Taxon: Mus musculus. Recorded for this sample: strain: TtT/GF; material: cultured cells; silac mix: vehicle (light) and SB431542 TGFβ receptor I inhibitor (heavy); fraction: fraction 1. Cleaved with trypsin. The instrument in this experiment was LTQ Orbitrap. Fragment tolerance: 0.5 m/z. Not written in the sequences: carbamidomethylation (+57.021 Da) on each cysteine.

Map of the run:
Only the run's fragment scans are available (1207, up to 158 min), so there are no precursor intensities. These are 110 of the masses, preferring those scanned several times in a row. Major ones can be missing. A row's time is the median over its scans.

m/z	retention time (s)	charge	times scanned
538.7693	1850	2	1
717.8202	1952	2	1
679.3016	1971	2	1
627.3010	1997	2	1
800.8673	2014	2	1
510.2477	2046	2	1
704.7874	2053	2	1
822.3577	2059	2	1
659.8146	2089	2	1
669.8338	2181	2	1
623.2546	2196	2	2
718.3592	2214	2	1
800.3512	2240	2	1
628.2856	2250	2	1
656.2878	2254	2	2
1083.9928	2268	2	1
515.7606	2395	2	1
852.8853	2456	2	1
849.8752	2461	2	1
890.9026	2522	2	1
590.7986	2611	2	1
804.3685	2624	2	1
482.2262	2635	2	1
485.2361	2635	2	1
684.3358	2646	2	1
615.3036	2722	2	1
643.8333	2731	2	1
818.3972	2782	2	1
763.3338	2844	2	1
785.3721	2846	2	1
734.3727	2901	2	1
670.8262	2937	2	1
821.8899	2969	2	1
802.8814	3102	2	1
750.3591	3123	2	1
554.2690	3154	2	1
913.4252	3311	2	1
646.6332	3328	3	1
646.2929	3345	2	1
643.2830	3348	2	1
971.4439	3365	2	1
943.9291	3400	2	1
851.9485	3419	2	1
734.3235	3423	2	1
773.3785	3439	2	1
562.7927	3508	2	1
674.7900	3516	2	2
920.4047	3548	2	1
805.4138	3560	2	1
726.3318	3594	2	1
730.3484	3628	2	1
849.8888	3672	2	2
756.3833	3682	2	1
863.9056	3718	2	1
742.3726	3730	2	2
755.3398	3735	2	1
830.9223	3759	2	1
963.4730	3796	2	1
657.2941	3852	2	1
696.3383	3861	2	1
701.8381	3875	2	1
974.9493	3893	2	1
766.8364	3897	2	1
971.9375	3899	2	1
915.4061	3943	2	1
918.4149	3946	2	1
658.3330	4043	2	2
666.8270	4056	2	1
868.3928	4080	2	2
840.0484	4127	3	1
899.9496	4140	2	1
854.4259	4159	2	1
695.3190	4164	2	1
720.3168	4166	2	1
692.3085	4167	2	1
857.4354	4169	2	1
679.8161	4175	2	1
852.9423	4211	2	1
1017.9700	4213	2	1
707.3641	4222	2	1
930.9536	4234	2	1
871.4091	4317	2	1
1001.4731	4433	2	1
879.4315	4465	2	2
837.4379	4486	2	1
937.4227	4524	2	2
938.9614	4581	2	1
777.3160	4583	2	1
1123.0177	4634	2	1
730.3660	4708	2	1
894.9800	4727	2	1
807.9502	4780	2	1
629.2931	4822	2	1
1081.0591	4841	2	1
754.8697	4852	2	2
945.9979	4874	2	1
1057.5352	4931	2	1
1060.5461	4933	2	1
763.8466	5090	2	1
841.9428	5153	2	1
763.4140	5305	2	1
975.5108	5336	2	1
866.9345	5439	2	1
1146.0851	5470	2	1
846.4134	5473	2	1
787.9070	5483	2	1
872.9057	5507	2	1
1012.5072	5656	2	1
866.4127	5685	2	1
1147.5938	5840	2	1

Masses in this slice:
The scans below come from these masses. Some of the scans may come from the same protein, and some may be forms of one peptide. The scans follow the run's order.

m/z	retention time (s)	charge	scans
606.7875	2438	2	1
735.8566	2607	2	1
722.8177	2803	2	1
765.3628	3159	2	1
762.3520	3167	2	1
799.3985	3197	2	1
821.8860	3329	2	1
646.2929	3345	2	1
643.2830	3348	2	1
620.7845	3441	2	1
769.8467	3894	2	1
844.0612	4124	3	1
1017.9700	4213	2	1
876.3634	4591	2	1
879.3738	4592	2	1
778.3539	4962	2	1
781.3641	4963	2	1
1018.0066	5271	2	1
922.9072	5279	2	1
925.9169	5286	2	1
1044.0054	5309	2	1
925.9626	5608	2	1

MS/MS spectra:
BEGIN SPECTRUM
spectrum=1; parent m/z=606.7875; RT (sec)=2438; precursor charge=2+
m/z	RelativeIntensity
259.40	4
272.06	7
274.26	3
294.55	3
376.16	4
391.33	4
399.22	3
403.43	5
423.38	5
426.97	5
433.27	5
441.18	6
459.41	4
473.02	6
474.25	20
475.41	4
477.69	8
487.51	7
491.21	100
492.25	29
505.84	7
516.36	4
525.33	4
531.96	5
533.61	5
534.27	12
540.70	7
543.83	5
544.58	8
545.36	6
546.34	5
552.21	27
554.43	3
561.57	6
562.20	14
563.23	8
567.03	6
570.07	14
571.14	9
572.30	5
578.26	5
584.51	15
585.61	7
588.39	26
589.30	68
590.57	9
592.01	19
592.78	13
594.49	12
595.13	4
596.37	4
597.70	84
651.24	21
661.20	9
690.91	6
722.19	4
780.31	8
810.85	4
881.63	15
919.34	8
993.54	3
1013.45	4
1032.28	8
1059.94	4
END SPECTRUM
Assignment: DSETEVEELR[Label:13C(6)]
Estimated probability: 99%
Protein: Oxidation resistance protein 1 (Oxr1, Q4KMM3)
Ions assigned:
ion	m/z
precursor-H2O++	597.70
y4+	552.21
y5+	651.24
y7+	881.63
b5+	562.20
y4-H2O+	534.27
b6+	661.20
b9+	1032.28
y6+	780.31
b8+	919.34
y3+	423.38
b4+	433.27

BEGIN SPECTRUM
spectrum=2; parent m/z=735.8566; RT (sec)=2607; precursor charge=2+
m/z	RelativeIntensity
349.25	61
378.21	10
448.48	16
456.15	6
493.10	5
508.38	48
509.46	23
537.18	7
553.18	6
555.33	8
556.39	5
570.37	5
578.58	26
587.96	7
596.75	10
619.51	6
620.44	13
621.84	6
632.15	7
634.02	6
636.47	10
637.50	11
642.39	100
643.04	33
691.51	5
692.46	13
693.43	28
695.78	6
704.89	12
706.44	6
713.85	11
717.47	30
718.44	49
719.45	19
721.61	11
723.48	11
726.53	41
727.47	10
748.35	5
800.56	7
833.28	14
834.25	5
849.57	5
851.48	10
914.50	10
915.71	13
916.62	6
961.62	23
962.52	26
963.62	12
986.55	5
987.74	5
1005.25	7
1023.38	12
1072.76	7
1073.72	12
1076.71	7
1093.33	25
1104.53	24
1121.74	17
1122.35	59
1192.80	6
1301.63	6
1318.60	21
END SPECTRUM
Assignment: DYVDEQTGDVPVK[Label:13C(6)]
Estimated probability: 99%
Protein: Syndetin (Vps50, Q8CI71)
Ions assigned:
ion	m/z
y3+	349.25
b10+	1122.35
precursor-H2O++	726.53
y10+	1093.33
b10-H2O+	1104.53
b12+	1318.60
y4+	448.48
b7-H2O+	833.28
y6+	620.44
b9+	1023.38
y7+	721.61
b3+	378.21
b7+	851.48
y11++	596.75
b9-H2O+	1005.25
y11+	1192.80
b12-NH3+	1301.63
y8+	849.57
b4+	493.10

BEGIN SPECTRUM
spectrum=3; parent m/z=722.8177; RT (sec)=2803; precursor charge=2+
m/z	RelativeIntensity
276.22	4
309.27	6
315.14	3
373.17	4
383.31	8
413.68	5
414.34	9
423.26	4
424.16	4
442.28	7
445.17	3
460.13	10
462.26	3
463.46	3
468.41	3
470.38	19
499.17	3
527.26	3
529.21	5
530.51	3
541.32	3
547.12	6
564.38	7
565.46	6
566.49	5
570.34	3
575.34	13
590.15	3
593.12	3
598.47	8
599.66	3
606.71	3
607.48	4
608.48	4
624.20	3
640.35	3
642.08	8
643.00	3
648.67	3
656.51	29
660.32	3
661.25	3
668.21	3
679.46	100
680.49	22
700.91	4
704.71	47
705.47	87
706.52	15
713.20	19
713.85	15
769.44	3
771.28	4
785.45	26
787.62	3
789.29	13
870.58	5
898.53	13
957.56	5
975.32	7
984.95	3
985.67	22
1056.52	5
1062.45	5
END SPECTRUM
Assignment: DGSEASLEWSSDR[Label:13C(6)]
Estimated probability: 99%
Protein: Laminin subunit gamma-1 (Lamc1, P02468)
Ions assigned:
ion	m/z
y5+	656.51
y6+	785.45
y8+	985.67
y4+	470.38
precursor-H2O++	713.85
b8+	789.29
y7+	898.53
b5+	460.13
y3+	383.31
b5-H2O+	442.28
y9+	1056.52
b10+	1062.45
b9-H2O+	957.56
b7+	660.32

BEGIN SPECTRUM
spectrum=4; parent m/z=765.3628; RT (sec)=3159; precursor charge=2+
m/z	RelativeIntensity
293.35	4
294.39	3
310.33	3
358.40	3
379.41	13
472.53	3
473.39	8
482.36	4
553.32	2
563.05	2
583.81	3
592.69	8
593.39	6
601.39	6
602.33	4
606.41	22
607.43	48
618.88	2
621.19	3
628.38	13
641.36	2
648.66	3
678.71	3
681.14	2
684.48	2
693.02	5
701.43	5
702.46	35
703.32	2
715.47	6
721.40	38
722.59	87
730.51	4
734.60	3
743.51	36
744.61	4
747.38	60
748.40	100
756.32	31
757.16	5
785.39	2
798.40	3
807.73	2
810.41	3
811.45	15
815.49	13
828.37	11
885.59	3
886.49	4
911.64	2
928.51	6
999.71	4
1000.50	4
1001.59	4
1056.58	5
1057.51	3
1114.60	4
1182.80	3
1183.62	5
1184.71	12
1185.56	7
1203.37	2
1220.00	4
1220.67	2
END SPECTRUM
Assignment: DDNEQLITQYER[Label:13C(6)]
Estimated probability: 99%
Protein: C-Jun-amino-terminal kinase-interacting protein 4 (Spag9, Q58A65)
Ions assigned:
ion	m/z
y5+	702.46
precursor-H2O++	756.32
b7-NH3+	811.45
y6+	815.49
b7+	828.37
y3+	473.39
b6+	715.47
y7+	928.51
y4+	601.39
y8+	1056.58
y2+	310.33
b7-H2O+	810.41
y6-NH3+	798.40
y5+ M+1	703.32
y5-H2O+	684.48
b10+	1220.67

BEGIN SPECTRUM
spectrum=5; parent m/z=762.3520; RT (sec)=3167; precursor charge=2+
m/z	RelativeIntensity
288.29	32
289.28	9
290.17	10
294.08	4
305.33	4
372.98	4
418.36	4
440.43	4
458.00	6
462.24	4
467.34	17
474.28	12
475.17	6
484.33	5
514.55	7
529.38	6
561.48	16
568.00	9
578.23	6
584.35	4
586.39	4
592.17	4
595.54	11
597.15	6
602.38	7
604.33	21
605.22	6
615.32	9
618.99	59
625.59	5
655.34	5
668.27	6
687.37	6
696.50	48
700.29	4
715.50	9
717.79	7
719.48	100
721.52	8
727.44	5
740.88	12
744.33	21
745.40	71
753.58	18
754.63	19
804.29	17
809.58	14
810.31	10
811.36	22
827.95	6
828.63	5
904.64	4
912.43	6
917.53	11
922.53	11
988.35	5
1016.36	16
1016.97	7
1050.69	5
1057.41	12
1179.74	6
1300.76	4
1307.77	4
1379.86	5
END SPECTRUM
Compared with scan 4, the neutral mass is about 6.02 Da lighter. The peaks in common include scan 4's b6+ and b7+. Shifted by that mass: scan 4's y3+ to 467.34, y4+ to 595.54, y5+ to 696.50, y6+ to 809.58, y7+ to 922.53.
Assignment: DDNEQLITQYER
Estimated probability: 99%
Protein: C-Jun-amino-terminal kinase-interacting protein 4 (Spag9, Q58A65)
Ions assigned:
ion	m/z
y5+	696.50
b7-NH3+	811.36
precursor-H2O++	753.58
y3+	467.34
y6+	809.58
b4+	474.28
b9+	1057.41
y7+	922.53
y4+	595.54
b6+	715.50
b5+	602.38
y9+	1179.74
b8-NH3+	912.43
a6+	687.37
b7+	828.63
y8+	1050.69
b5-H2O+	584.35
y7-H2O+	904.64

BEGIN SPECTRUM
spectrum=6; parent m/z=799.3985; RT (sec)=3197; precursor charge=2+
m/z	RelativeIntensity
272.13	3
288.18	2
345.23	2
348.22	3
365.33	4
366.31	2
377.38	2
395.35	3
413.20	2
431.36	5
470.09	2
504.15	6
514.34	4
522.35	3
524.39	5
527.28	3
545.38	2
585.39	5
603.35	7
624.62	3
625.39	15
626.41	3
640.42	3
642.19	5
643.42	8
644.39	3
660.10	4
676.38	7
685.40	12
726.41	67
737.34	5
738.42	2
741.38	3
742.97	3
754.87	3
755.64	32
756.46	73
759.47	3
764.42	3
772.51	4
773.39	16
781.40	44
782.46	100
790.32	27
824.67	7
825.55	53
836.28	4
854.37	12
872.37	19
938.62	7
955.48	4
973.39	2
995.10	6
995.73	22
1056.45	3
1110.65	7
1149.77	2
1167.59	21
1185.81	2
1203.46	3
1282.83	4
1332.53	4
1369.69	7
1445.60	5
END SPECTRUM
Assignment: IDSDGDGLVTTEELK[Label:13C(6)]
Estimated probability: 99%
Protein: Reticulocalbin-1 (Rcn1, Q05186)
Ions assigned:
ion	m/z
y6+	726.41
y7+	825.55
precursor-H2O++	790.32
y9+	995.73
y11+	1167.59
b9+	872.37
b8+	773.39
y5+	625.39
b9-H2O+	854.37
y13++	685.40
b6+	603.35
y10+	1110.65
y13+	1369.69
y8+	938.62
b14+	1445.60
y4+	524.39
b4+	431.36
b6-H2O+	585.39
y12+	1282.83
b10-H2O+	955.48
b13+	1332.53
b12+	1203.46
y5+ M+1	626.41
b11-H2O+	1056.45
y3+	395.35
y14++	742.97
y3-H2O+	377.38
b10+	973.39
b4-H2O+	413.20
a3+	288.18
y11-H2O+	1149.77

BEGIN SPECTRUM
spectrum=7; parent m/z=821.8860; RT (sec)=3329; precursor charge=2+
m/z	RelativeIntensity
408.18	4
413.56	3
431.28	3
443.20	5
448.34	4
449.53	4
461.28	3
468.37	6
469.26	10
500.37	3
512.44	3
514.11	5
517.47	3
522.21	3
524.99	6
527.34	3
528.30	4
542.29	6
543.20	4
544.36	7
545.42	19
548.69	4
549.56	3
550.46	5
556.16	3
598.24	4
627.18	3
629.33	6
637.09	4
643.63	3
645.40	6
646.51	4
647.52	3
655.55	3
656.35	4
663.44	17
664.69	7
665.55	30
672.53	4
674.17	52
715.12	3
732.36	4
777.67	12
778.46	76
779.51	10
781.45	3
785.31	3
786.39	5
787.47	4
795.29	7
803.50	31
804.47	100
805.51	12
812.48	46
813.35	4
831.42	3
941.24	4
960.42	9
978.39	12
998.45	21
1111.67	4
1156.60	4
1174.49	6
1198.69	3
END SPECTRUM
Assignment: VDDDSLGEFPVSNSR[Label:13C(6)]
Estimated probability: 99%
Protein: Zinc finger protein ubi-d4 (Dpf2, Q61103)
Ions assigned:
ion	m/z
y7+	812.48
y6+	665.55
y9+	998.45
b9+	978.39
y4+	469.26
b9-H2O+	960.42
b11+	1174.49
b6+	645.40
b5-H2O+	514.11
y10+	1111.67
b11-H2O+	1156.60
b6-H2O+	627.18
y11+	1198.69
b8+	831.42

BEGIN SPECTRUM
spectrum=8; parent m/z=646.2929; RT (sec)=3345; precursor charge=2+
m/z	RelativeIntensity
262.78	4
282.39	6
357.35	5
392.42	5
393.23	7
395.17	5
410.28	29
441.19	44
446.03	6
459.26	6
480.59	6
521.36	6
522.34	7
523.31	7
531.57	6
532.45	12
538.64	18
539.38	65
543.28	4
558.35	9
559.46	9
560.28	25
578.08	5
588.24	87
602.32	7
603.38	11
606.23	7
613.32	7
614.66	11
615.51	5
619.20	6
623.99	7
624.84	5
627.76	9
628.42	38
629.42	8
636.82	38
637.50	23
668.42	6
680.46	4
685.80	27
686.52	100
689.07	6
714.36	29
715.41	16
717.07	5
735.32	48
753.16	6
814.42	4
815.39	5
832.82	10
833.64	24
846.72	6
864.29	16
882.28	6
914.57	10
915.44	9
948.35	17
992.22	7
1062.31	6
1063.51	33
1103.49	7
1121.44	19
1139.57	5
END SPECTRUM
Assignment: EVDDFFEQEK[Label:13C(6)]
Estimated probability: 99%
Protein: Sorting nexin-5 (Snx5, Q9D8U8)
Ions assigned:
ion	m/z
y5+	686.52
b5-H2O+	588.24
y4+	539.38
b6-H2O+	735.32
b4-H2O+	441.19
precursor-H2O++	636.82
y8+	1063.51
y3+	410.28
y6+	833.64
b9-H2O+	1121.44
y7+	948.35
b7-H2O+	864.29
y8++	532.45
y4-NH3+	522.34
y3-NH3+	393.23
b5+	606.23
b7+	882.28
y5-H2O+	668.42
b4+	459.26
y4-H2O+	521.36
y2+	282.39
b9+	1139.57
y6-H2O+	815.39
y3-H2O+	392.42

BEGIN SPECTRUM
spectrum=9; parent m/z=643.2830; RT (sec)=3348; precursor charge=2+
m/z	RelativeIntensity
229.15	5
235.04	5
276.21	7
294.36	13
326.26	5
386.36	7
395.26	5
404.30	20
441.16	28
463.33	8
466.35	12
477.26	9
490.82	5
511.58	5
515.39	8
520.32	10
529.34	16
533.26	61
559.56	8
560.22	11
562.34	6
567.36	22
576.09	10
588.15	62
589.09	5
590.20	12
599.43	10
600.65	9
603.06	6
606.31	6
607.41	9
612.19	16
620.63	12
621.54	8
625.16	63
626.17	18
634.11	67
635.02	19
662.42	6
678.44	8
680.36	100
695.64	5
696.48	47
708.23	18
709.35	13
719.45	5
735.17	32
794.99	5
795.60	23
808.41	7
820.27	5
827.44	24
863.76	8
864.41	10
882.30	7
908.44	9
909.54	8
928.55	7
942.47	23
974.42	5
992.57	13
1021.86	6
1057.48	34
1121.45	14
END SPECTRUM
Compared with scan 8, this peptide measures about 6.02 Da lighter. Shared peaks include scan 8's b5+ and b7+. Shifted by that mass: scan 8's y2+ to 276.21, y3+ to 404.30, y4+ to 533.26, y5+ to 680.36, y6+ to 827.44.
Assignment: EVDDFFEQEK
Estimated probability: 99%
Protein: Sorting nexin-5 (Snx5, Q9D8U8)
Ions assigned:
ion	m/z
y5+	680.36
precursor-H2O++	634.11
y4+	533.26
y8+	1057.48
b4-H2O+	441.16
y6+	827.44
y7+	942.47
y3+	404.30
y8++	529.34
b9-H2O+	1121.45
b7-H2O+	864.41
y4-H2O+	515.39
b7+	882.30
y3-H2O+	386.36
y2+	276.21
y5-H2O+	662.42
b5+	606.31
b2+	229.15
b3-H2O+	326.26

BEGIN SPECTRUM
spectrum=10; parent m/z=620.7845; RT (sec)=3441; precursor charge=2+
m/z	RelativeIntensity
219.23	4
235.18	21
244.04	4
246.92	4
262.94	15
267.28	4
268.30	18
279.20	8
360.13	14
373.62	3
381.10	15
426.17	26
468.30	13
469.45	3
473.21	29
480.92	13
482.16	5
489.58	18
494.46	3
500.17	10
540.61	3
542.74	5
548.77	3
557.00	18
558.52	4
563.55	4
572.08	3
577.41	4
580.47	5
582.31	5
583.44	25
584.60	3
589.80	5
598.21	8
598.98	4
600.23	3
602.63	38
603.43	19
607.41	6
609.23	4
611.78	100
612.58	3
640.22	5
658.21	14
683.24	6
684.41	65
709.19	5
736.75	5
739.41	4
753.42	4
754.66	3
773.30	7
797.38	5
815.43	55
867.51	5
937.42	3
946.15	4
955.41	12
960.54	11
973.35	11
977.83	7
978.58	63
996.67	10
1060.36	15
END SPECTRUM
Assignment: DFYMTDSISR[Label:13C(6)]
Estimated probability: 99%
Protein: NADH-ubiquinone oxidoreductase 75 kDa subunit, mitochondrial (Ndufs1, Q91VD9)
Ions assigned:
ion	m/z
precursor-H2O++	611.78
y6+	684.41
y8+	978.58
y7+	815.43
b3+	426.17
y5+	583.44
a2+	235.18
y2+	268.30
b4+	557.00
b2+	262.94
b9+	1060.36
y3+	381.10
b5+	658.21
y8-H2O++	480.92
y4+	468.30
b8-H2O+	955.41
b8+	973.35
y8-H2O+	960.54
b6+	773.30
b5-H2O+	640.22
y7-H2O+	797.38
y4+ M+1	469.45
y5+ M+1	584.60

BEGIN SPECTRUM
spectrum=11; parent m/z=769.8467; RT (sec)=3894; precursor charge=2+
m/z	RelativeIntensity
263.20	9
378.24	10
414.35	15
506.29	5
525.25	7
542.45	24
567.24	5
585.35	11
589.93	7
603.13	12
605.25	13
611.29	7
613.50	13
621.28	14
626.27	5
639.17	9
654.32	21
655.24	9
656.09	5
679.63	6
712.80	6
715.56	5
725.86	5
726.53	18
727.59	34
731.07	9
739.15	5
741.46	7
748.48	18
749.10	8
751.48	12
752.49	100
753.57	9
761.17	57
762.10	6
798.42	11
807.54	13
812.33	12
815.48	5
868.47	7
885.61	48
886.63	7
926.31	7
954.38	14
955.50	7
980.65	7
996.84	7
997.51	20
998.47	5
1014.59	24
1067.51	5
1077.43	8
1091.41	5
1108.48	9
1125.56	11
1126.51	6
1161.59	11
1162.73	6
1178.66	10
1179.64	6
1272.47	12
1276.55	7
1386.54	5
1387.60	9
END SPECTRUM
Assignment: DFDFESANAQFNK[Label:13C(6)]
Estimated probability: 99%
Protein: Protein LSM14 homolog A (Lsm14a, Q8K2F8)
Ions assigned:
ion	m/z
precursor-H2O++	761.17
y8+	885.61
y6+	727.59
y4+	542.45
y9+	1014.59
b5+	654.32
b9+	997.51
y3+	414.35
y5+	613.50
b11+	1272.47
b7+	812.33
y7+	798.42
y10+	1161.59
b10+	1125.56
b3+	378.24
b10-NH3+	1108.48
y11++	639.17
b5+ M+1	655.24
b2+	263.20
y8+ M+1	886.63
b6+	741.46
y11+	1276.55
b4+	525.25
b8+	926.31
y8-NH3+	868.47
b9-NH3+	980.65
y10+ M+1	1162.73
b10+ M+1	1126.51
b12+	1386.54
b9+ M+1	998.47
a5+	626.27

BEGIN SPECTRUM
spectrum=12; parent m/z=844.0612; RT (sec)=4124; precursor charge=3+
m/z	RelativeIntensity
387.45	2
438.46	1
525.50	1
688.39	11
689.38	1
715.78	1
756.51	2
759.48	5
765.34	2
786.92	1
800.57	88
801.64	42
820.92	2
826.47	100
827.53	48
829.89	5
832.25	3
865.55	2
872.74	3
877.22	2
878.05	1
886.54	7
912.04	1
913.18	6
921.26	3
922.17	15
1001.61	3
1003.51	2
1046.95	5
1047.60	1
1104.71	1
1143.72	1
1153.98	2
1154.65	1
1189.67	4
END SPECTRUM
Assignment: DEFTNTCPSDK[Label:13C(6)]EVEIAYSDVAK[Label:13C(6)]
Estimated probability: 99%
Protein: Chloride intracellular channel protein 4 (Clic4, Q9QYB1)
Ions assigned:
ion	m/z
b16++	922.17
y6+	688.39
b15++	886.54
b16-H2O++	913.18
b18++	1046.95
b14++	829.89
y7+	759.48
b21++	1189.67
y9+	1001.61
y8+	872.74
y15++	832.25
b13++	765.34
b13-H2O++	756.51
b20++	1153.98
b17++	1003.51
y6+ M+1	689.38

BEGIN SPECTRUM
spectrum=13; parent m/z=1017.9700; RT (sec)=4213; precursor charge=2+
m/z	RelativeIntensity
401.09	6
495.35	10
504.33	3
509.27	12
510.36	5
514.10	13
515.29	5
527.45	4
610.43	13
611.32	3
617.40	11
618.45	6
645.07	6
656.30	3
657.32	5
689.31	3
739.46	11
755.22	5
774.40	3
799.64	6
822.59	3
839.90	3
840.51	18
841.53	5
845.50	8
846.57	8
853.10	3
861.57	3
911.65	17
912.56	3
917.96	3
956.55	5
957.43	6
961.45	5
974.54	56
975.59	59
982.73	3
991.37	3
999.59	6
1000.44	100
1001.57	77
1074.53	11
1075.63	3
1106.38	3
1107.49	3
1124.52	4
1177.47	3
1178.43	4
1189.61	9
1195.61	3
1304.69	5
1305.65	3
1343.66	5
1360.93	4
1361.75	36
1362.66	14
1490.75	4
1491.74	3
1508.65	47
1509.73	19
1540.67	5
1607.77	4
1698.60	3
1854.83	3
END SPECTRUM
Assignment: EALNVFGDDYATEDGTGVR[Label:13C(6)]
Estimated probability: 99%
Protein: UDP-glucose 4-epimerase (Gale, Q8R059)
Ions assigned:
ion	m/z
y14+	1508.65
y13+	1361.75
y14+ M+1	1509.73
y8+	840.51
y9+	911.65
y13+ M+1	1362.66
y6+	610.43
b5-H2O+	509.27
y10+	1074.53
y7+	739.46
y5+	495.35
y11+	1189.61
b8+	846.57
b9+	961.45
y8+ M+1	841.53
y13-H2O+	1343.66
y14++	755.22
y12+	1304.69
b6-NH3+	657.32
b14+	1540.67
y14-H2O+	1490.75
y15+	1607.77
b5+	527.45
b10+	1124.52
y6+ M+1	611.32
b11-H2O+	1177.47
b18+	1854.83
y16++	861.57
b11+	1195.61
y17++	917.96
y12+ M+1	1305.65
y9+ M+1	912.56
y10+ M+1	1075.63
b6-H2O+	656.30
b16+	1698.60
y8-H2O+	822.59

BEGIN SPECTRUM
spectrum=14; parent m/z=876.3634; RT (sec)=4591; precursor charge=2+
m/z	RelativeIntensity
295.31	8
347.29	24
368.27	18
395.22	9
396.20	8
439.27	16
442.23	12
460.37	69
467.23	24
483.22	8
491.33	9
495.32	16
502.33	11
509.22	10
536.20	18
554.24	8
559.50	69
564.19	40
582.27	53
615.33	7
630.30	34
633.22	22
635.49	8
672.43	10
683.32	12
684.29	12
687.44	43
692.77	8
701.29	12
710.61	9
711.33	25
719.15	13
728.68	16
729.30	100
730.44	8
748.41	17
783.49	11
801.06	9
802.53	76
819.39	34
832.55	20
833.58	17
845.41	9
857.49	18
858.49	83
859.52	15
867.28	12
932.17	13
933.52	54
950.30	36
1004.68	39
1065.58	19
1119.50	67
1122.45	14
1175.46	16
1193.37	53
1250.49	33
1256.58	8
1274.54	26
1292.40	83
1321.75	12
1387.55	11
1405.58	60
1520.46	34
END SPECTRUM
Assignment: DAEDAMDAMDGAVLDGR
Estimated probability: 99%
Protein: Serine/arginine-rich splicing factor 2 (Srsf2, Q62093)
Ions assigned:
ion	m/z
b13+	1292.40
y8+	802.53
y5+	559.50
y4+	460.37
y11+	1119.50
b14+	1405.58
y9+	933.52
b12+	1193.37
y7+	687.44
y10+	1004.68
b9+	950.30
b15+	1520.46
b8+	819.39
y6+	630.30
y12+	1250.49
b13-H2O+	1274.54
y9++	467.23
y3+	347.29
b6+	633.22
b10+	1065.58
b7+	748.41
b12-H2O+	1175.46
b11+	1122.45
y14++	719.15
y13+	1321.75
y4-H2O+	442.23
precursor-H2O++	867.28
y15++	783.49
b5+	502.33
b14-H2O+	1387.55
b6-H2O+	615.33

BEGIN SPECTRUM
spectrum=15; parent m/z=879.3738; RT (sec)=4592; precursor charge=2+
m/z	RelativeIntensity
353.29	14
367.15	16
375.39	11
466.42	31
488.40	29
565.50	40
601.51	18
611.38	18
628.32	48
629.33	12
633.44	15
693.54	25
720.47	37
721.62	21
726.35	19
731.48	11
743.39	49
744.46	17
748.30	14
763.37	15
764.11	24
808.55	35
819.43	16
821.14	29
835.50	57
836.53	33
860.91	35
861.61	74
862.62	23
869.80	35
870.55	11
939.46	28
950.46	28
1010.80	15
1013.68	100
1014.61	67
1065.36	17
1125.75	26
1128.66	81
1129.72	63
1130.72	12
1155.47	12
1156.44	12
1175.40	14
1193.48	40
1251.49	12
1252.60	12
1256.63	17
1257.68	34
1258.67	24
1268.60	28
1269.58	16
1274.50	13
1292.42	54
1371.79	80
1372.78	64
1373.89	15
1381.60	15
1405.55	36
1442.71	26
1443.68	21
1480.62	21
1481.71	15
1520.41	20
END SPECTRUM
Relative to scan 14, this peptide measures about 6.02 Da heavier. Shared peaks include scan 14's b6+, b7+, b8+, b9+, b10+, b12+, b13+ and b14+. Shifted by that mass: that scan's y3+ to 353.29, y4+ to 466.42, y5+ to 565.50, y7+ to 693.54, y8+ to 808.55.
Assignment: DAEDAMDAMDGAVLDGR[Label:13C(6)]
Estimated probability: 99%
Protein: Serine/arginine-rich splicing factor 2 (Srsf2, Q62093)
Ions assigned:
ion	m/z
b13+	1292.42
b12+	1193.48
y5+	565.50
b14+	1405.55
y8+	808.55
y4+	466.42
y9+	939.46
b9+	950.46
y14+	1442.71
y11+	1125.75
y7+	693.54
y14+ M+1	1443.68
b10+	1065.36
y12+	1256.63
b8+	819.43
b6+	633.44
y10+	1010.80
b12-H2O+	1175.40
b7+	748.30
y3+	353.29
b13-H2O+	1274.50
precursor-H2O++	870.55

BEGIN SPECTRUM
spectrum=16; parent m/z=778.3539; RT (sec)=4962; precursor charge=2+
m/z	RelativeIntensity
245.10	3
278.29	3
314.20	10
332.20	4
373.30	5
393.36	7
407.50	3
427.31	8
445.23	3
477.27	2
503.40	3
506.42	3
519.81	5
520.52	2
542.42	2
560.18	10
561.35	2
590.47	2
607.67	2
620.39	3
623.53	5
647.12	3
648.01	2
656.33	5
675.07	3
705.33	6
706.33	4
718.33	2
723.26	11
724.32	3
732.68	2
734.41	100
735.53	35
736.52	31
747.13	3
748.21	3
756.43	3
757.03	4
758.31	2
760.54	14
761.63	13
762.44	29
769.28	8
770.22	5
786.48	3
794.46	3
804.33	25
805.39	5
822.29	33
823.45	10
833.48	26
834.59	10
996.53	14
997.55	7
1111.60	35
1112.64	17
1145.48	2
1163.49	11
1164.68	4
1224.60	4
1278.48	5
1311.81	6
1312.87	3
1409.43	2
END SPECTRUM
Assignment: DESIDYVPMLDMK
Estimated probability: 99%
Protein: Platelet-derived growth factor receptor beta (Pdgfrb, P05622)
Ions assigned:
ion	m/z
y6+	734.41
y6+ M+1	735.53
y9+	1111.60
b7+	822.29
y7+	833.48
b7-H2O+	804.33
y9+ M+1	1112.64
y8+	996.53
b6+	723.26
b10+	1163.49
b3-H2O+	314.20
b5+	560.18
y7+ M+1	834.59
b7+ M+1	823.45
precursor-H2O++	769.28
b4-H2O+	427.31
y8+ M+1	997.55
y3+	393.36
y11+	1311.81
b6-H2O+	705.33
b7-H2O+ M+1	805.39
b11+	1278.48
y11++	656.33
y10+	1224.60
b10+ M+1	1164.68
b3+	332.20
y5-NH3+	620.39
b6+ M+1	724.32
b4+	445.23
y11+ M+1	1312.87
b2+	245.10
a7+	794.46
y4+	506.42
y2+	278.29
b5+ M+1	561.35
b10-H2O+	1145.48

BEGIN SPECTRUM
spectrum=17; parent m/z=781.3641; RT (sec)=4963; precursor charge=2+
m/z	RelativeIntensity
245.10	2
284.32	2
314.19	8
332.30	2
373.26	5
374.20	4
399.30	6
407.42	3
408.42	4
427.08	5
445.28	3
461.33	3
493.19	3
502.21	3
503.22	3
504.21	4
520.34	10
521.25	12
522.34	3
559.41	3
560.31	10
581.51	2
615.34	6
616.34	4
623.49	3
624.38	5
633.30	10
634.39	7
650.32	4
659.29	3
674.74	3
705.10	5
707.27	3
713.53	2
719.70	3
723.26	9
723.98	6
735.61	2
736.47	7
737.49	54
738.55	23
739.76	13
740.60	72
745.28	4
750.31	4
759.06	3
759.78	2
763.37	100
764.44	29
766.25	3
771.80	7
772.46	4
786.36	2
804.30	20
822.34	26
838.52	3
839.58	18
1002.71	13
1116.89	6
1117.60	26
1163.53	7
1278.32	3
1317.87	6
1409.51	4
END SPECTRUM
Against scan 16, this peptide measures about 6.02 Da heavier. Recurring here: scan 16's b2+, b3+, b4+, b5+, b6+, b7+ and b10+. Shifted by that mass: that scan's y2+ to 284.32, y3+ to 399.30, y6+ to 740.60, y7+ to 839.58, y8+ to 1002.71.
Assignment: DESIDYVPMLDMK[Label:13C(6)]
Estimated probability: 99%
Protein: Platelet-derived growth factor receptor beta (Pdgfrb, P05622)
Ions assigned:
ion	m/z
y6+	740.60
b7+	822.34
y9+	1117.60
b7-H2O+	804.30
y7+	839.58
y8+	1002.71
b5+	560.31
b6+	723.26
b3-H2O+	314.19
b10+	1163.53
y12++	723.98
y3+	399.30
y11+	1317.87
precursor-H2O++	772.46
b12+	1409.51
y9++	559.41
b4+	445.28
b3+	332.30
y2+	284.32
b2+	245.10

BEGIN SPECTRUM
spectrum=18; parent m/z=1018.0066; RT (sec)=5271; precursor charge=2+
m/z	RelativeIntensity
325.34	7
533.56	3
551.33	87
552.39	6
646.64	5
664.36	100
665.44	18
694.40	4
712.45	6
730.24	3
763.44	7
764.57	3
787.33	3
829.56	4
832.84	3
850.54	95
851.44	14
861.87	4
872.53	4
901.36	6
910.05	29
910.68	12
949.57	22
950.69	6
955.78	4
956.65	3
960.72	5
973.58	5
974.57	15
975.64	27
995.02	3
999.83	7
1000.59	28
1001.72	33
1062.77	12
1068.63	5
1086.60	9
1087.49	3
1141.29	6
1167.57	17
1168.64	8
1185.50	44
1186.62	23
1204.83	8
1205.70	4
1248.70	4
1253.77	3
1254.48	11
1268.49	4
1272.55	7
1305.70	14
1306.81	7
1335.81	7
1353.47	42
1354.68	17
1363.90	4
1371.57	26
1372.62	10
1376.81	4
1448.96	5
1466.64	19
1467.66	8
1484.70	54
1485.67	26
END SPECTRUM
Assignment: DTPTQEDWLVSVLPEGSR[Label:13C(6)]
Estimated probability: 99%
Protein: Xaa-Pro aminopeptidase 1 (Xpnpep1, Q6P1B1)
Ions assigned:
ion	m/z
y6+	664.36
y8+	850.54
y5+	551.33
b13+	1484.70
b10+	1185.50
y16++	910.05
b12+	1371.57
b13+ M+1	1485.67
b10+ M+1	1186.62
y9+	949.57
b13-H2O+	1466.64
y6+ M+1	665.44
b10-H2O+	1167.57
y8+ M+1	851.44
y10+	1062.77
b11-H2O+	1254.48
b12+ M+1	1372.62
b9+	1086.60
y7+	763.44
y3+	325.34
b11+	1272.55
y9+ M+1	950.69
y5+ M+1	552.39
y17++	960.72
y11+	1248.70
y7+ M+1	764.57
b7+	787.33
b9+ M+1	1087.49

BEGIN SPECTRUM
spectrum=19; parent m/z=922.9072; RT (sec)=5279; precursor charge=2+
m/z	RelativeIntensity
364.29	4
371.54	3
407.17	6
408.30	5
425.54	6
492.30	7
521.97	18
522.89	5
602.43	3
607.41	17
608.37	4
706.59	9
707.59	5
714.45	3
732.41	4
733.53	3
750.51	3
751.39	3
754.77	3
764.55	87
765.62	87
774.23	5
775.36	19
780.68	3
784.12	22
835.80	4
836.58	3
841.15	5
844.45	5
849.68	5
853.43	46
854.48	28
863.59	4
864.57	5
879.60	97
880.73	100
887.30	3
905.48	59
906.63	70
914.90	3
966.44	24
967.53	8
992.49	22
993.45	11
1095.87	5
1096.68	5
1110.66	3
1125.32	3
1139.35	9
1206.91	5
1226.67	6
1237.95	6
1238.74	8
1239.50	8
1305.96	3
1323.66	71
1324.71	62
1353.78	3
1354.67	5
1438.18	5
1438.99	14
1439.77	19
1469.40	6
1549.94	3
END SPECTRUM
Assignment: FMQDPMEIFVDDETK
Estimated probability: 99%
Protein: Spliceosome RNA helicase Ddx39b (Ddx39b, Q9Z1N5)
Ions assigned:
ion	m/z
b7+	879.60
y11+	1323.66
y11+ M+1	1324.71
y7+	853.43
y7+ M+1	854.48
y8+	966.44
b8+	992.49
y13++	784.12
b4+	521.97
y5+	607.41
y12+	1438.99
b8+ M+1	993.45
b9+	1139.35
y6+	706.59
b10+	1238.74
y8+ M+1	967.53
y4+	492.30
b3+	407.17
y10+	1226.67
b4+ M+1	522.89
y6+ M+1	707.59
y14++	849.68
y5+ M+1	608.37
b6-H2O+	732.41
b6+	750.51
b5-NH3+	602.43
b11+	1353.78

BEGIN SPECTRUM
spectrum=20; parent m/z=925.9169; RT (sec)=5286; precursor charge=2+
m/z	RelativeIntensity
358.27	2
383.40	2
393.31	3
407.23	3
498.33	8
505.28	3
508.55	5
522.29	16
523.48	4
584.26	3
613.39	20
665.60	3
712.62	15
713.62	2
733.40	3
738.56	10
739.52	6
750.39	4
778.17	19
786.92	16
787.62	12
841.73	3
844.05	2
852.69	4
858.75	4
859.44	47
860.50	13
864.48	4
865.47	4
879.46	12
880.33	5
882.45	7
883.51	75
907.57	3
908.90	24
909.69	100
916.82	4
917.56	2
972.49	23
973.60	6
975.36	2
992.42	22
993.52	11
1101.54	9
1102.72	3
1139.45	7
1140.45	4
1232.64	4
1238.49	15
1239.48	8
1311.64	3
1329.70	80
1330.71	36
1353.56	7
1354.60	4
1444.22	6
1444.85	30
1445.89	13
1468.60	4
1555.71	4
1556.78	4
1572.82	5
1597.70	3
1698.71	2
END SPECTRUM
Relative to scan 19, this peptide measures about 6.02 Da heavier. The peaks in common include scan 19's b3+, b4+, b6+, b7+, b8+, b9+, b10+ and b11+. Moved by the same mass: that scan's y4+ to 498.33, y5+ to 613.39, y6+ to 712.62, y7+ to 859.44, y8+ to 972.49.
Assignment: FMQDPMEIFVDDETK[Label:13C(6)]
Estimated probability: 99%
Protein: Spliceosome RNA helicase Ddx39b (Ddx39b, Q9Z1N5)
Ions assigned:
ion	m/z
y11+	1329.70
y7+	859.44
y11+ M+1	1330.71
y12+	1444.85
y8+	972.49
b8+	992.42
y5+	613.39
y13-H2O++	778.17
y13++	786.92
b4+	522.29
b10+	1238.49
y6+	712.62
y12+ M+1	1445.89
y7+ M+1	860.50
b7+	879.46
b8+ M+1	993.52
y9+	1101.54
y4+	498.33
b10+ M+1	1239.48
b9+	1139.45
b11+	1353.56
y8+ M+1	973.60
y13+	1572.82
b7+ M+1	880.33
y10+	1232.64
b6+	750.39
y13-NH3+	1555.71
b11+ M+1	1354.60
b4+ M+1	523.48
b12+	1468.60
y13-NH3+ M+1	1556.78
y14++	852.69
b9+ M+1	1140.45
y9+ M+1	1102.72
b6-NH3+	733.40
b13+	1597.70
y11++	665.60
b4-NH3+	505.28
b3+	407.23
y11-H2O+	1311.64
b14+	1698.71
y3+	383.40
y6+ M+1	713.62
b8-NH3+	975.36

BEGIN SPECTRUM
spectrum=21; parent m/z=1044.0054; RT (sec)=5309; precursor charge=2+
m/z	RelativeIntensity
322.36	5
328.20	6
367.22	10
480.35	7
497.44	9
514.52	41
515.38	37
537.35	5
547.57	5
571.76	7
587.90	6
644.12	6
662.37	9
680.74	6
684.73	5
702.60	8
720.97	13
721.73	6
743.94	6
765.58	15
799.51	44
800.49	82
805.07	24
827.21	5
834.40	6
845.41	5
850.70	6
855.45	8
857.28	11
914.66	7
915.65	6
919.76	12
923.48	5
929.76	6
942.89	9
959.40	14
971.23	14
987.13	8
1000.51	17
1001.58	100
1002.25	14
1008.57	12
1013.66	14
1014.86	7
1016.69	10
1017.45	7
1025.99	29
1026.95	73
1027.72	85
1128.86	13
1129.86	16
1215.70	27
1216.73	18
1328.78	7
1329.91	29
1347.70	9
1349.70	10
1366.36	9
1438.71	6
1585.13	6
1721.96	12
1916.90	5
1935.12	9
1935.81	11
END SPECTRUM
Assignment: DQMQQQLSDYEQLLDVK[Label:13C(6)]
Estimated probability: 90%
Protein: Lamin-B1 (Lmnb1, P14733)
Ions assigned:
ion	m/z
y10+	1215.70
y10+ M+1	1216.73
b8+	959.40
y8+	1013.66
y9+	1128.86
y14++	857.28
y3+	367.22
b11-NH3+	1349.70
b16+	1935.12
b7-NH3+	855.45
y8+ M+1	1014.86
y4+	480.35
y11+	1328.78
y13+	1585.13
y12-H2O+	1438.71
y7+	850.70
b16-H2O+	1916.90

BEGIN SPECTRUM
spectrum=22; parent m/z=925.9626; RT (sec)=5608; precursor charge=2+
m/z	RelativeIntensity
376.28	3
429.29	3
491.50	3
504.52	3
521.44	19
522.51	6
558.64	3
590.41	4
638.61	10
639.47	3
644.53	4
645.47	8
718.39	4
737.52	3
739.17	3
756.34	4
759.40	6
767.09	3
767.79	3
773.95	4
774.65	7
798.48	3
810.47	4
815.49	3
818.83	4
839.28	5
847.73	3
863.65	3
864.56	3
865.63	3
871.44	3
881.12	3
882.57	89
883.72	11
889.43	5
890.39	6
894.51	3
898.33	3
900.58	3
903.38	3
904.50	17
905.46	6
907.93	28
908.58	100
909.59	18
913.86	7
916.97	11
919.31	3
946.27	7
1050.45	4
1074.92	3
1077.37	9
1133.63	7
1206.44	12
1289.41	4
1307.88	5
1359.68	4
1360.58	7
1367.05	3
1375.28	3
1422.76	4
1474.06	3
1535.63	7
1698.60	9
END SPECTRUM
Assignment: DVYIVQDLMETDLYK[Label:13C(6)]
Estimated probability: 99%
Protein: Mitogen-activated protein kinase 1 (Mapk1, P63085) (or a close relative)
Ions assigned:
ion	m/z
b10+	1206.44
precursor-H2O++	916.97
b9+	1077.37
b14+	1698.60
y5+	645.47
b13+	1535.63
y11+	1360.58
b8+	946.27
y9+	1133.63
b5+	590.41
b6+	718.39
y6-H2O+	756.34
b11-H2O+	1289.41
y13++	818.83
y3+	429.29
y12++	737.52

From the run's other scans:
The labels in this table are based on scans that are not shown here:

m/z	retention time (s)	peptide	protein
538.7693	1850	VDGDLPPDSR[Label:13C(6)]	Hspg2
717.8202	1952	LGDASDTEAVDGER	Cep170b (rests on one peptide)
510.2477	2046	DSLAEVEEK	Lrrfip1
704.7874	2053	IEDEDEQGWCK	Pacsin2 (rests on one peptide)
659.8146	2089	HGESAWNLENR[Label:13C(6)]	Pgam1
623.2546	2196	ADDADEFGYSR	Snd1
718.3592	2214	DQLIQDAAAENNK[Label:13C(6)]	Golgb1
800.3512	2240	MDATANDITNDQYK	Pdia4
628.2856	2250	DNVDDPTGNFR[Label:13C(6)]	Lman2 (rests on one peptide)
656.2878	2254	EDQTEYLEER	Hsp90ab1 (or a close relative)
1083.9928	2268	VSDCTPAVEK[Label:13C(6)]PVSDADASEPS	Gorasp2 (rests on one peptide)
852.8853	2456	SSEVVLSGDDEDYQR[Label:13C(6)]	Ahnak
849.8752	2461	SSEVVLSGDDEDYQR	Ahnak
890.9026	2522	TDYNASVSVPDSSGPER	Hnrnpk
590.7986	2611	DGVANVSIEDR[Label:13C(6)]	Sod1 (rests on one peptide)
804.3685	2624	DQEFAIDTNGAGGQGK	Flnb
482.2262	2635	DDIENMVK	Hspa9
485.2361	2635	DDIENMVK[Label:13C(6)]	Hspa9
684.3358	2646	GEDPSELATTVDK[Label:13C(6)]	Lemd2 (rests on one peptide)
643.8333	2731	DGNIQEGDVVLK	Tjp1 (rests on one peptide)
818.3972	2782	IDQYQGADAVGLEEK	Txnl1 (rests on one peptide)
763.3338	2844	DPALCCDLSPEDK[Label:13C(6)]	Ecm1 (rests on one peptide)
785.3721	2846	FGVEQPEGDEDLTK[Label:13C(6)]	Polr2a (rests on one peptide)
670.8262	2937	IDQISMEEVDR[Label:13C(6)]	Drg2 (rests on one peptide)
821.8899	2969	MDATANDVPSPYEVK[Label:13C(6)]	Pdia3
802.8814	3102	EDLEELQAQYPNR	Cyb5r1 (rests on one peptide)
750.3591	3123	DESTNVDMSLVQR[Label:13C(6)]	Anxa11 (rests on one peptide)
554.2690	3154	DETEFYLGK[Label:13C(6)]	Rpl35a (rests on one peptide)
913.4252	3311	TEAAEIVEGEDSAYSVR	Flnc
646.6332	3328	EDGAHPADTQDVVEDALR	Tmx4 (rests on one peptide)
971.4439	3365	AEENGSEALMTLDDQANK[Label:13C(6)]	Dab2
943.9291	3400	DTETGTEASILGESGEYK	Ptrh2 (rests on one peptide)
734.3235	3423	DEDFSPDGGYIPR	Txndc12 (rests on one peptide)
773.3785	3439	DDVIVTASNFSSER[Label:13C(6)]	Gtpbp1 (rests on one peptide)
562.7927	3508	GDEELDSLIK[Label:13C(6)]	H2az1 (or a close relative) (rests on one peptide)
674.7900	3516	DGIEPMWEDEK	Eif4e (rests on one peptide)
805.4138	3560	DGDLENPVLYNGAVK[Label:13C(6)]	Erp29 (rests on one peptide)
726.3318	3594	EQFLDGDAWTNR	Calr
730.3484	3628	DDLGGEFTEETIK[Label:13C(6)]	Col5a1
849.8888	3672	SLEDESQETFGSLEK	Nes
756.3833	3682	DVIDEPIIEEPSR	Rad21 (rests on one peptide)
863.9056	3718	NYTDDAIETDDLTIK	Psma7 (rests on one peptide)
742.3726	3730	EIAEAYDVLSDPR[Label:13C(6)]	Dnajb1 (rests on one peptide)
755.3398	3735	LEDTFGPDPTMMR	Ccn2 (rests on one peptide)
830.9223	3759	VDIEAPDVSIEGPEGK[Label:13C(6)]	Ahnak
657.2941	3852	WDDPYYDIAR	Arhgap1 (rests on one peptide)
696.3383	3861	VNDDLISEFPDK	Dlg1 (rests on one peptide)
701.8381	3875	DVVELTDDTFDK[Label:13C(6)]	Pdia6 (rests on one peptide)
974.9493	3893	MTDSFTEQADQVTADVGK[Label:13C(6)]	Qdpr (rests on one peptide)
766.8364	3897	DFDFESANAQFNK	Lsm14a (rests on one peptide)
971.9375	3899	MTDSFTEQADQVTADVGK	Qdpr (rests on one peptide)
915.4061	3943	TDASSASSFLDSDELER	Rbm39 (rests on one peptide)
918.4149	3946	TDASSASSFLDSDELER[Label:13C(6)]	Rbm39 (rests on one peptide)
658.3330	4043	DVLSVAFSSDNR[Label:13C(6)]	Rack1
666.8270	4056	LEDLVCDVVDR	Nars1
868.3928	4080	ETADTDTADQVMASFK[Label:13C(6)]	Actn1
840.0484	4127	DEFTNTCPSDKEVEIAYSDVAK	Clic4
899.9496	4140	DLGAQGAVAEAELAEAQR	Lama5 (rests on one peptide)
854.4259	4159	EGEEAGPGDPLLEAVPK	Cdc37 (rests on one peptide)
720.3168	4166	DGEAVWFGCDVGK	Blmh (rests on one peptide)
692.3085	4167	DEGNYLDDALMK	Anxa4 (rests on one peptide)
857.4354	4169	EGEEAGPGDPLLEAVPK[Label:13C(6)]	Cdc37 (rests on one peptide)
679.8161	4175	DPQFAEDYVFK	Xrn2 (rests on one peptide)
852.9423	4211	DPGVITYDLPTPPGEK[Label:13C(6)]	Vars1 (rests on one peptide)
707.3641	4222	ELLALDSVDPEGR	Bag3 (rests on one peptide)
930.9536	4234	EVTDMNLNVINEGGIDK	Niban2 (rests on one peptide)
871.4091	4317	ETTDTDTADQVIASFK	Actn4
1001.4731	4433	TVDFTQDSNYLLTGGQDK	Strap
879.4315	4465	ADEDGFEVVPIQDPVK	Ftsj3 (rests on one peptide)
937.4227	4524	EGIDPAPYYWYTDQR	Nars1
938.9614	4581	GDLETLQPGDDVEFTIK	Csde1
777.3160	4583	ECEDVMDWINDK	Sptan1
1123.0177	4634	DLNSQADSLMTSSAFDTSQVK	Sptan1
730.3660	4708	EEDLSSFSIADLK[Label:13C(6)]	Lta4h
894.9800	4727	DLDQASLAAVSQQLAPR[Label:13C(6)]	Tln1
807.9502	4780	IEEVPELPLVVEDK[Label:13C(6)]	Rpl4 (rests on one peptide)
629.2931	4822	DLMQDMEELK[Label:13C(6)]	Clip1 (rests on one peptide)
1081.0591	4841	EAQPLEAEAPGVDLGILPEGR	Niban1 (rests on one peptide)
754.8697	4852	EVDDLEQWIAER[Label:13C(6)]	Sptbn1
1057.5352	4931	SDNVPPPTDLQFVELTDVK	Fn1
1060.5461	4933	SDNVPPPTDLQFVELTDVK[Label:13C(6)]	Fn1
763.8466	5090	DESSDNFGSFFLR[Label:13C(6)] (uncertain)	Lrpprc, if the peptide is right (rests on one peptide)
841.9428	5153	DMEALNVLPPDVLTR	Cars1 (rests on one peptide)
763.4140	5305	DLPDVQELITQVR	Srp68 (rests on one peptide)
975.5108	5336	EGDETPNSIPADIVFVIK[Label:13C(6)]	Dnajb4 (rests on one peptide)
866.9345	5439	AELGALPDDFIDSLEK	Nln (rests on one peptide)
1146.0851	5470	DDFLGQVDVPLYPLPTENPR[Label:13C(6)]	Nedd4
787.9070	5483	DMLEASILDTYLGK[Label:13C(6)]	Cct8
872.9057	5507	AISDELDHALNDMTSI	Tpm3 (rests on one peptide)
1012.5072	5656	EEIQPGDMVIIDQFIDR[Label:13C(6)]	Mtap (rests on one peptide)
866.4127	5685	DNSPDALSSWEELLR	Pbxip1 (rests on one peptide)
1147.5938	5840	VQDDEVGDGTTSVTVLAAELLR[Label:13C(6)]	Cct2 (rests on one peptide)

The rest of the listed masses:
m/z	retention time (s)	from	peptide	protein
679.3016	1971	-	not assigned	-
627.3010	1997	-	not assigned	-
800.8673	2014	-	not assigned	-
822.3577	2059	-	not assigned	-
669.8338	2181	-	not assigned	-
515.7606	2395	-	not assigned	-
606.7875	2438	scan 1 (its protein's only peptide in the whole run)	DSETEVEELR[Label:13C(6)]	Oxr1 (rests on one peptide)
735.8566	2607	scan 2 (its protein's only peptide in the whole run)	DYVDEQTGDVPVK[Label:13C(6)]	Vps50 (rests on one peptide)
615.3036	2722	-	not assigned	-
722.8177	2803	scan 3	DGSEASLEWSSDR[Label:13C(6)]	Lamc1
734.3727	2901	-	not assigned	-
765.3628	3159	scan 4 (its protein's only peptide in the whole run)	DDNEQLITQYER[Label:13C(6)]	Spag9 (rests on one peptide)
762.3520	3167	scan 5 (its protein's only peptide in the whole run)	DDNEQLITQYER	Spag9 (rests on one peptide)
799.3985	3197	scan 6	IDSDGDGLVTTEELK[Label:13C(6)]	Rcn1
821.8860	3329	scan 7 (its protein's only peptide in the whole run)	VDDDSLGEFPVSNSR[Label:13C(6)]	Dpf2 (rests on one peptide)
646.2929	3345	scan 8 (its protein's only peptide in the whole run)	EVDDFFEQEK[Label:13C(6)]	Snx5 (rests on one peptide)
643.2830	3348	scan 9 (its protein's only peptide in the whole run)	EVDDFFEQEK	Snx5 (rests on one peptide)
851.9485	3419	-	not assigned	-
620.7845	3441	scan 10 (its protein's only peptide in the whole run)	DFYMTDSISR[Label:13C(6)]	Ndufs1 (rests on one peptide)
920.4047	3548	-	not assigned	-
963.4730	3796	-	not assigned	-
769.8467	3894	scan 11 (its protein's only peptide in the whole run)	DFDFESANAQFNK[Label:13C(6)]	Lsm14a (rests on one peptide)
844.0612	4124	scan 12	DEFTNTCPSDK[Label:13C(6)]EVEIAYSDVAK[Label:13C(6)]	Clic4
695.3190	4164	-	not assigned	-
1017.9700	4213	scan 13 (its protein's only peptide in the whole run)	EALNVFGDDYATEDGTGVR[Label:13C(6)]	Gale (rests on one peptide)
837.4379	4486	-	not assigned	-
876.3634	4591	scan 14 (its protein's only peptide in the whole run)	DAEDAMDAMDGAVLDGR	Srsf2 (rests on one peptide)
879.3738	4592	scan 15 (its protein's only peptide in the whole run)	DAEDAMDAMDGAVLDGR[Label:13C(6)]	Srsf2 (rests on one peptide)
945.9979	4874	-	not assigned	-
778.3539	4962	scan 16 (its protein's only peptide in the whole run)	DESIDYVPMLDMK	Pdgfrb (rests on one peptide)
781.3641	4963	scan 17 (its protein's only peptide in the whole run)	DESIDYVPMLDMK[Label:13C(6)]	Pdgfrb (rests on one peptide)
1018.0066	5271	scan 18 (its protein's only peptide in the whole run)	DTPTQEDWLVSVLPEGSR[Label:13C(6)]	Xpnpep1 (rests on one peptide)
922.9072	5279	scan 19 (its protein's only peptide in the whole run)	FMQDPMEIFVDDETK	Ddx39b (rests on one peptide)
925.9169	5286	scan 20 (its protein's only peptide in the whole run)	FMQDPMEIFVDDETK[Label:13C(6)]	Ddx39b (rests on one peptide)
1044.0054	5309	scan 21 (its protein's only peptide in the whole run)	DQMQQQLSDYEQLLDVK[Label:13C(6)]	Lmnb1 (rests on one peptide)
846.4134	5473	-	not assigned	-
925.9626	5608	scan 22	DVYIVQDLMETDLYK[Label:13C(6)]	Mapk1 (or a close relative)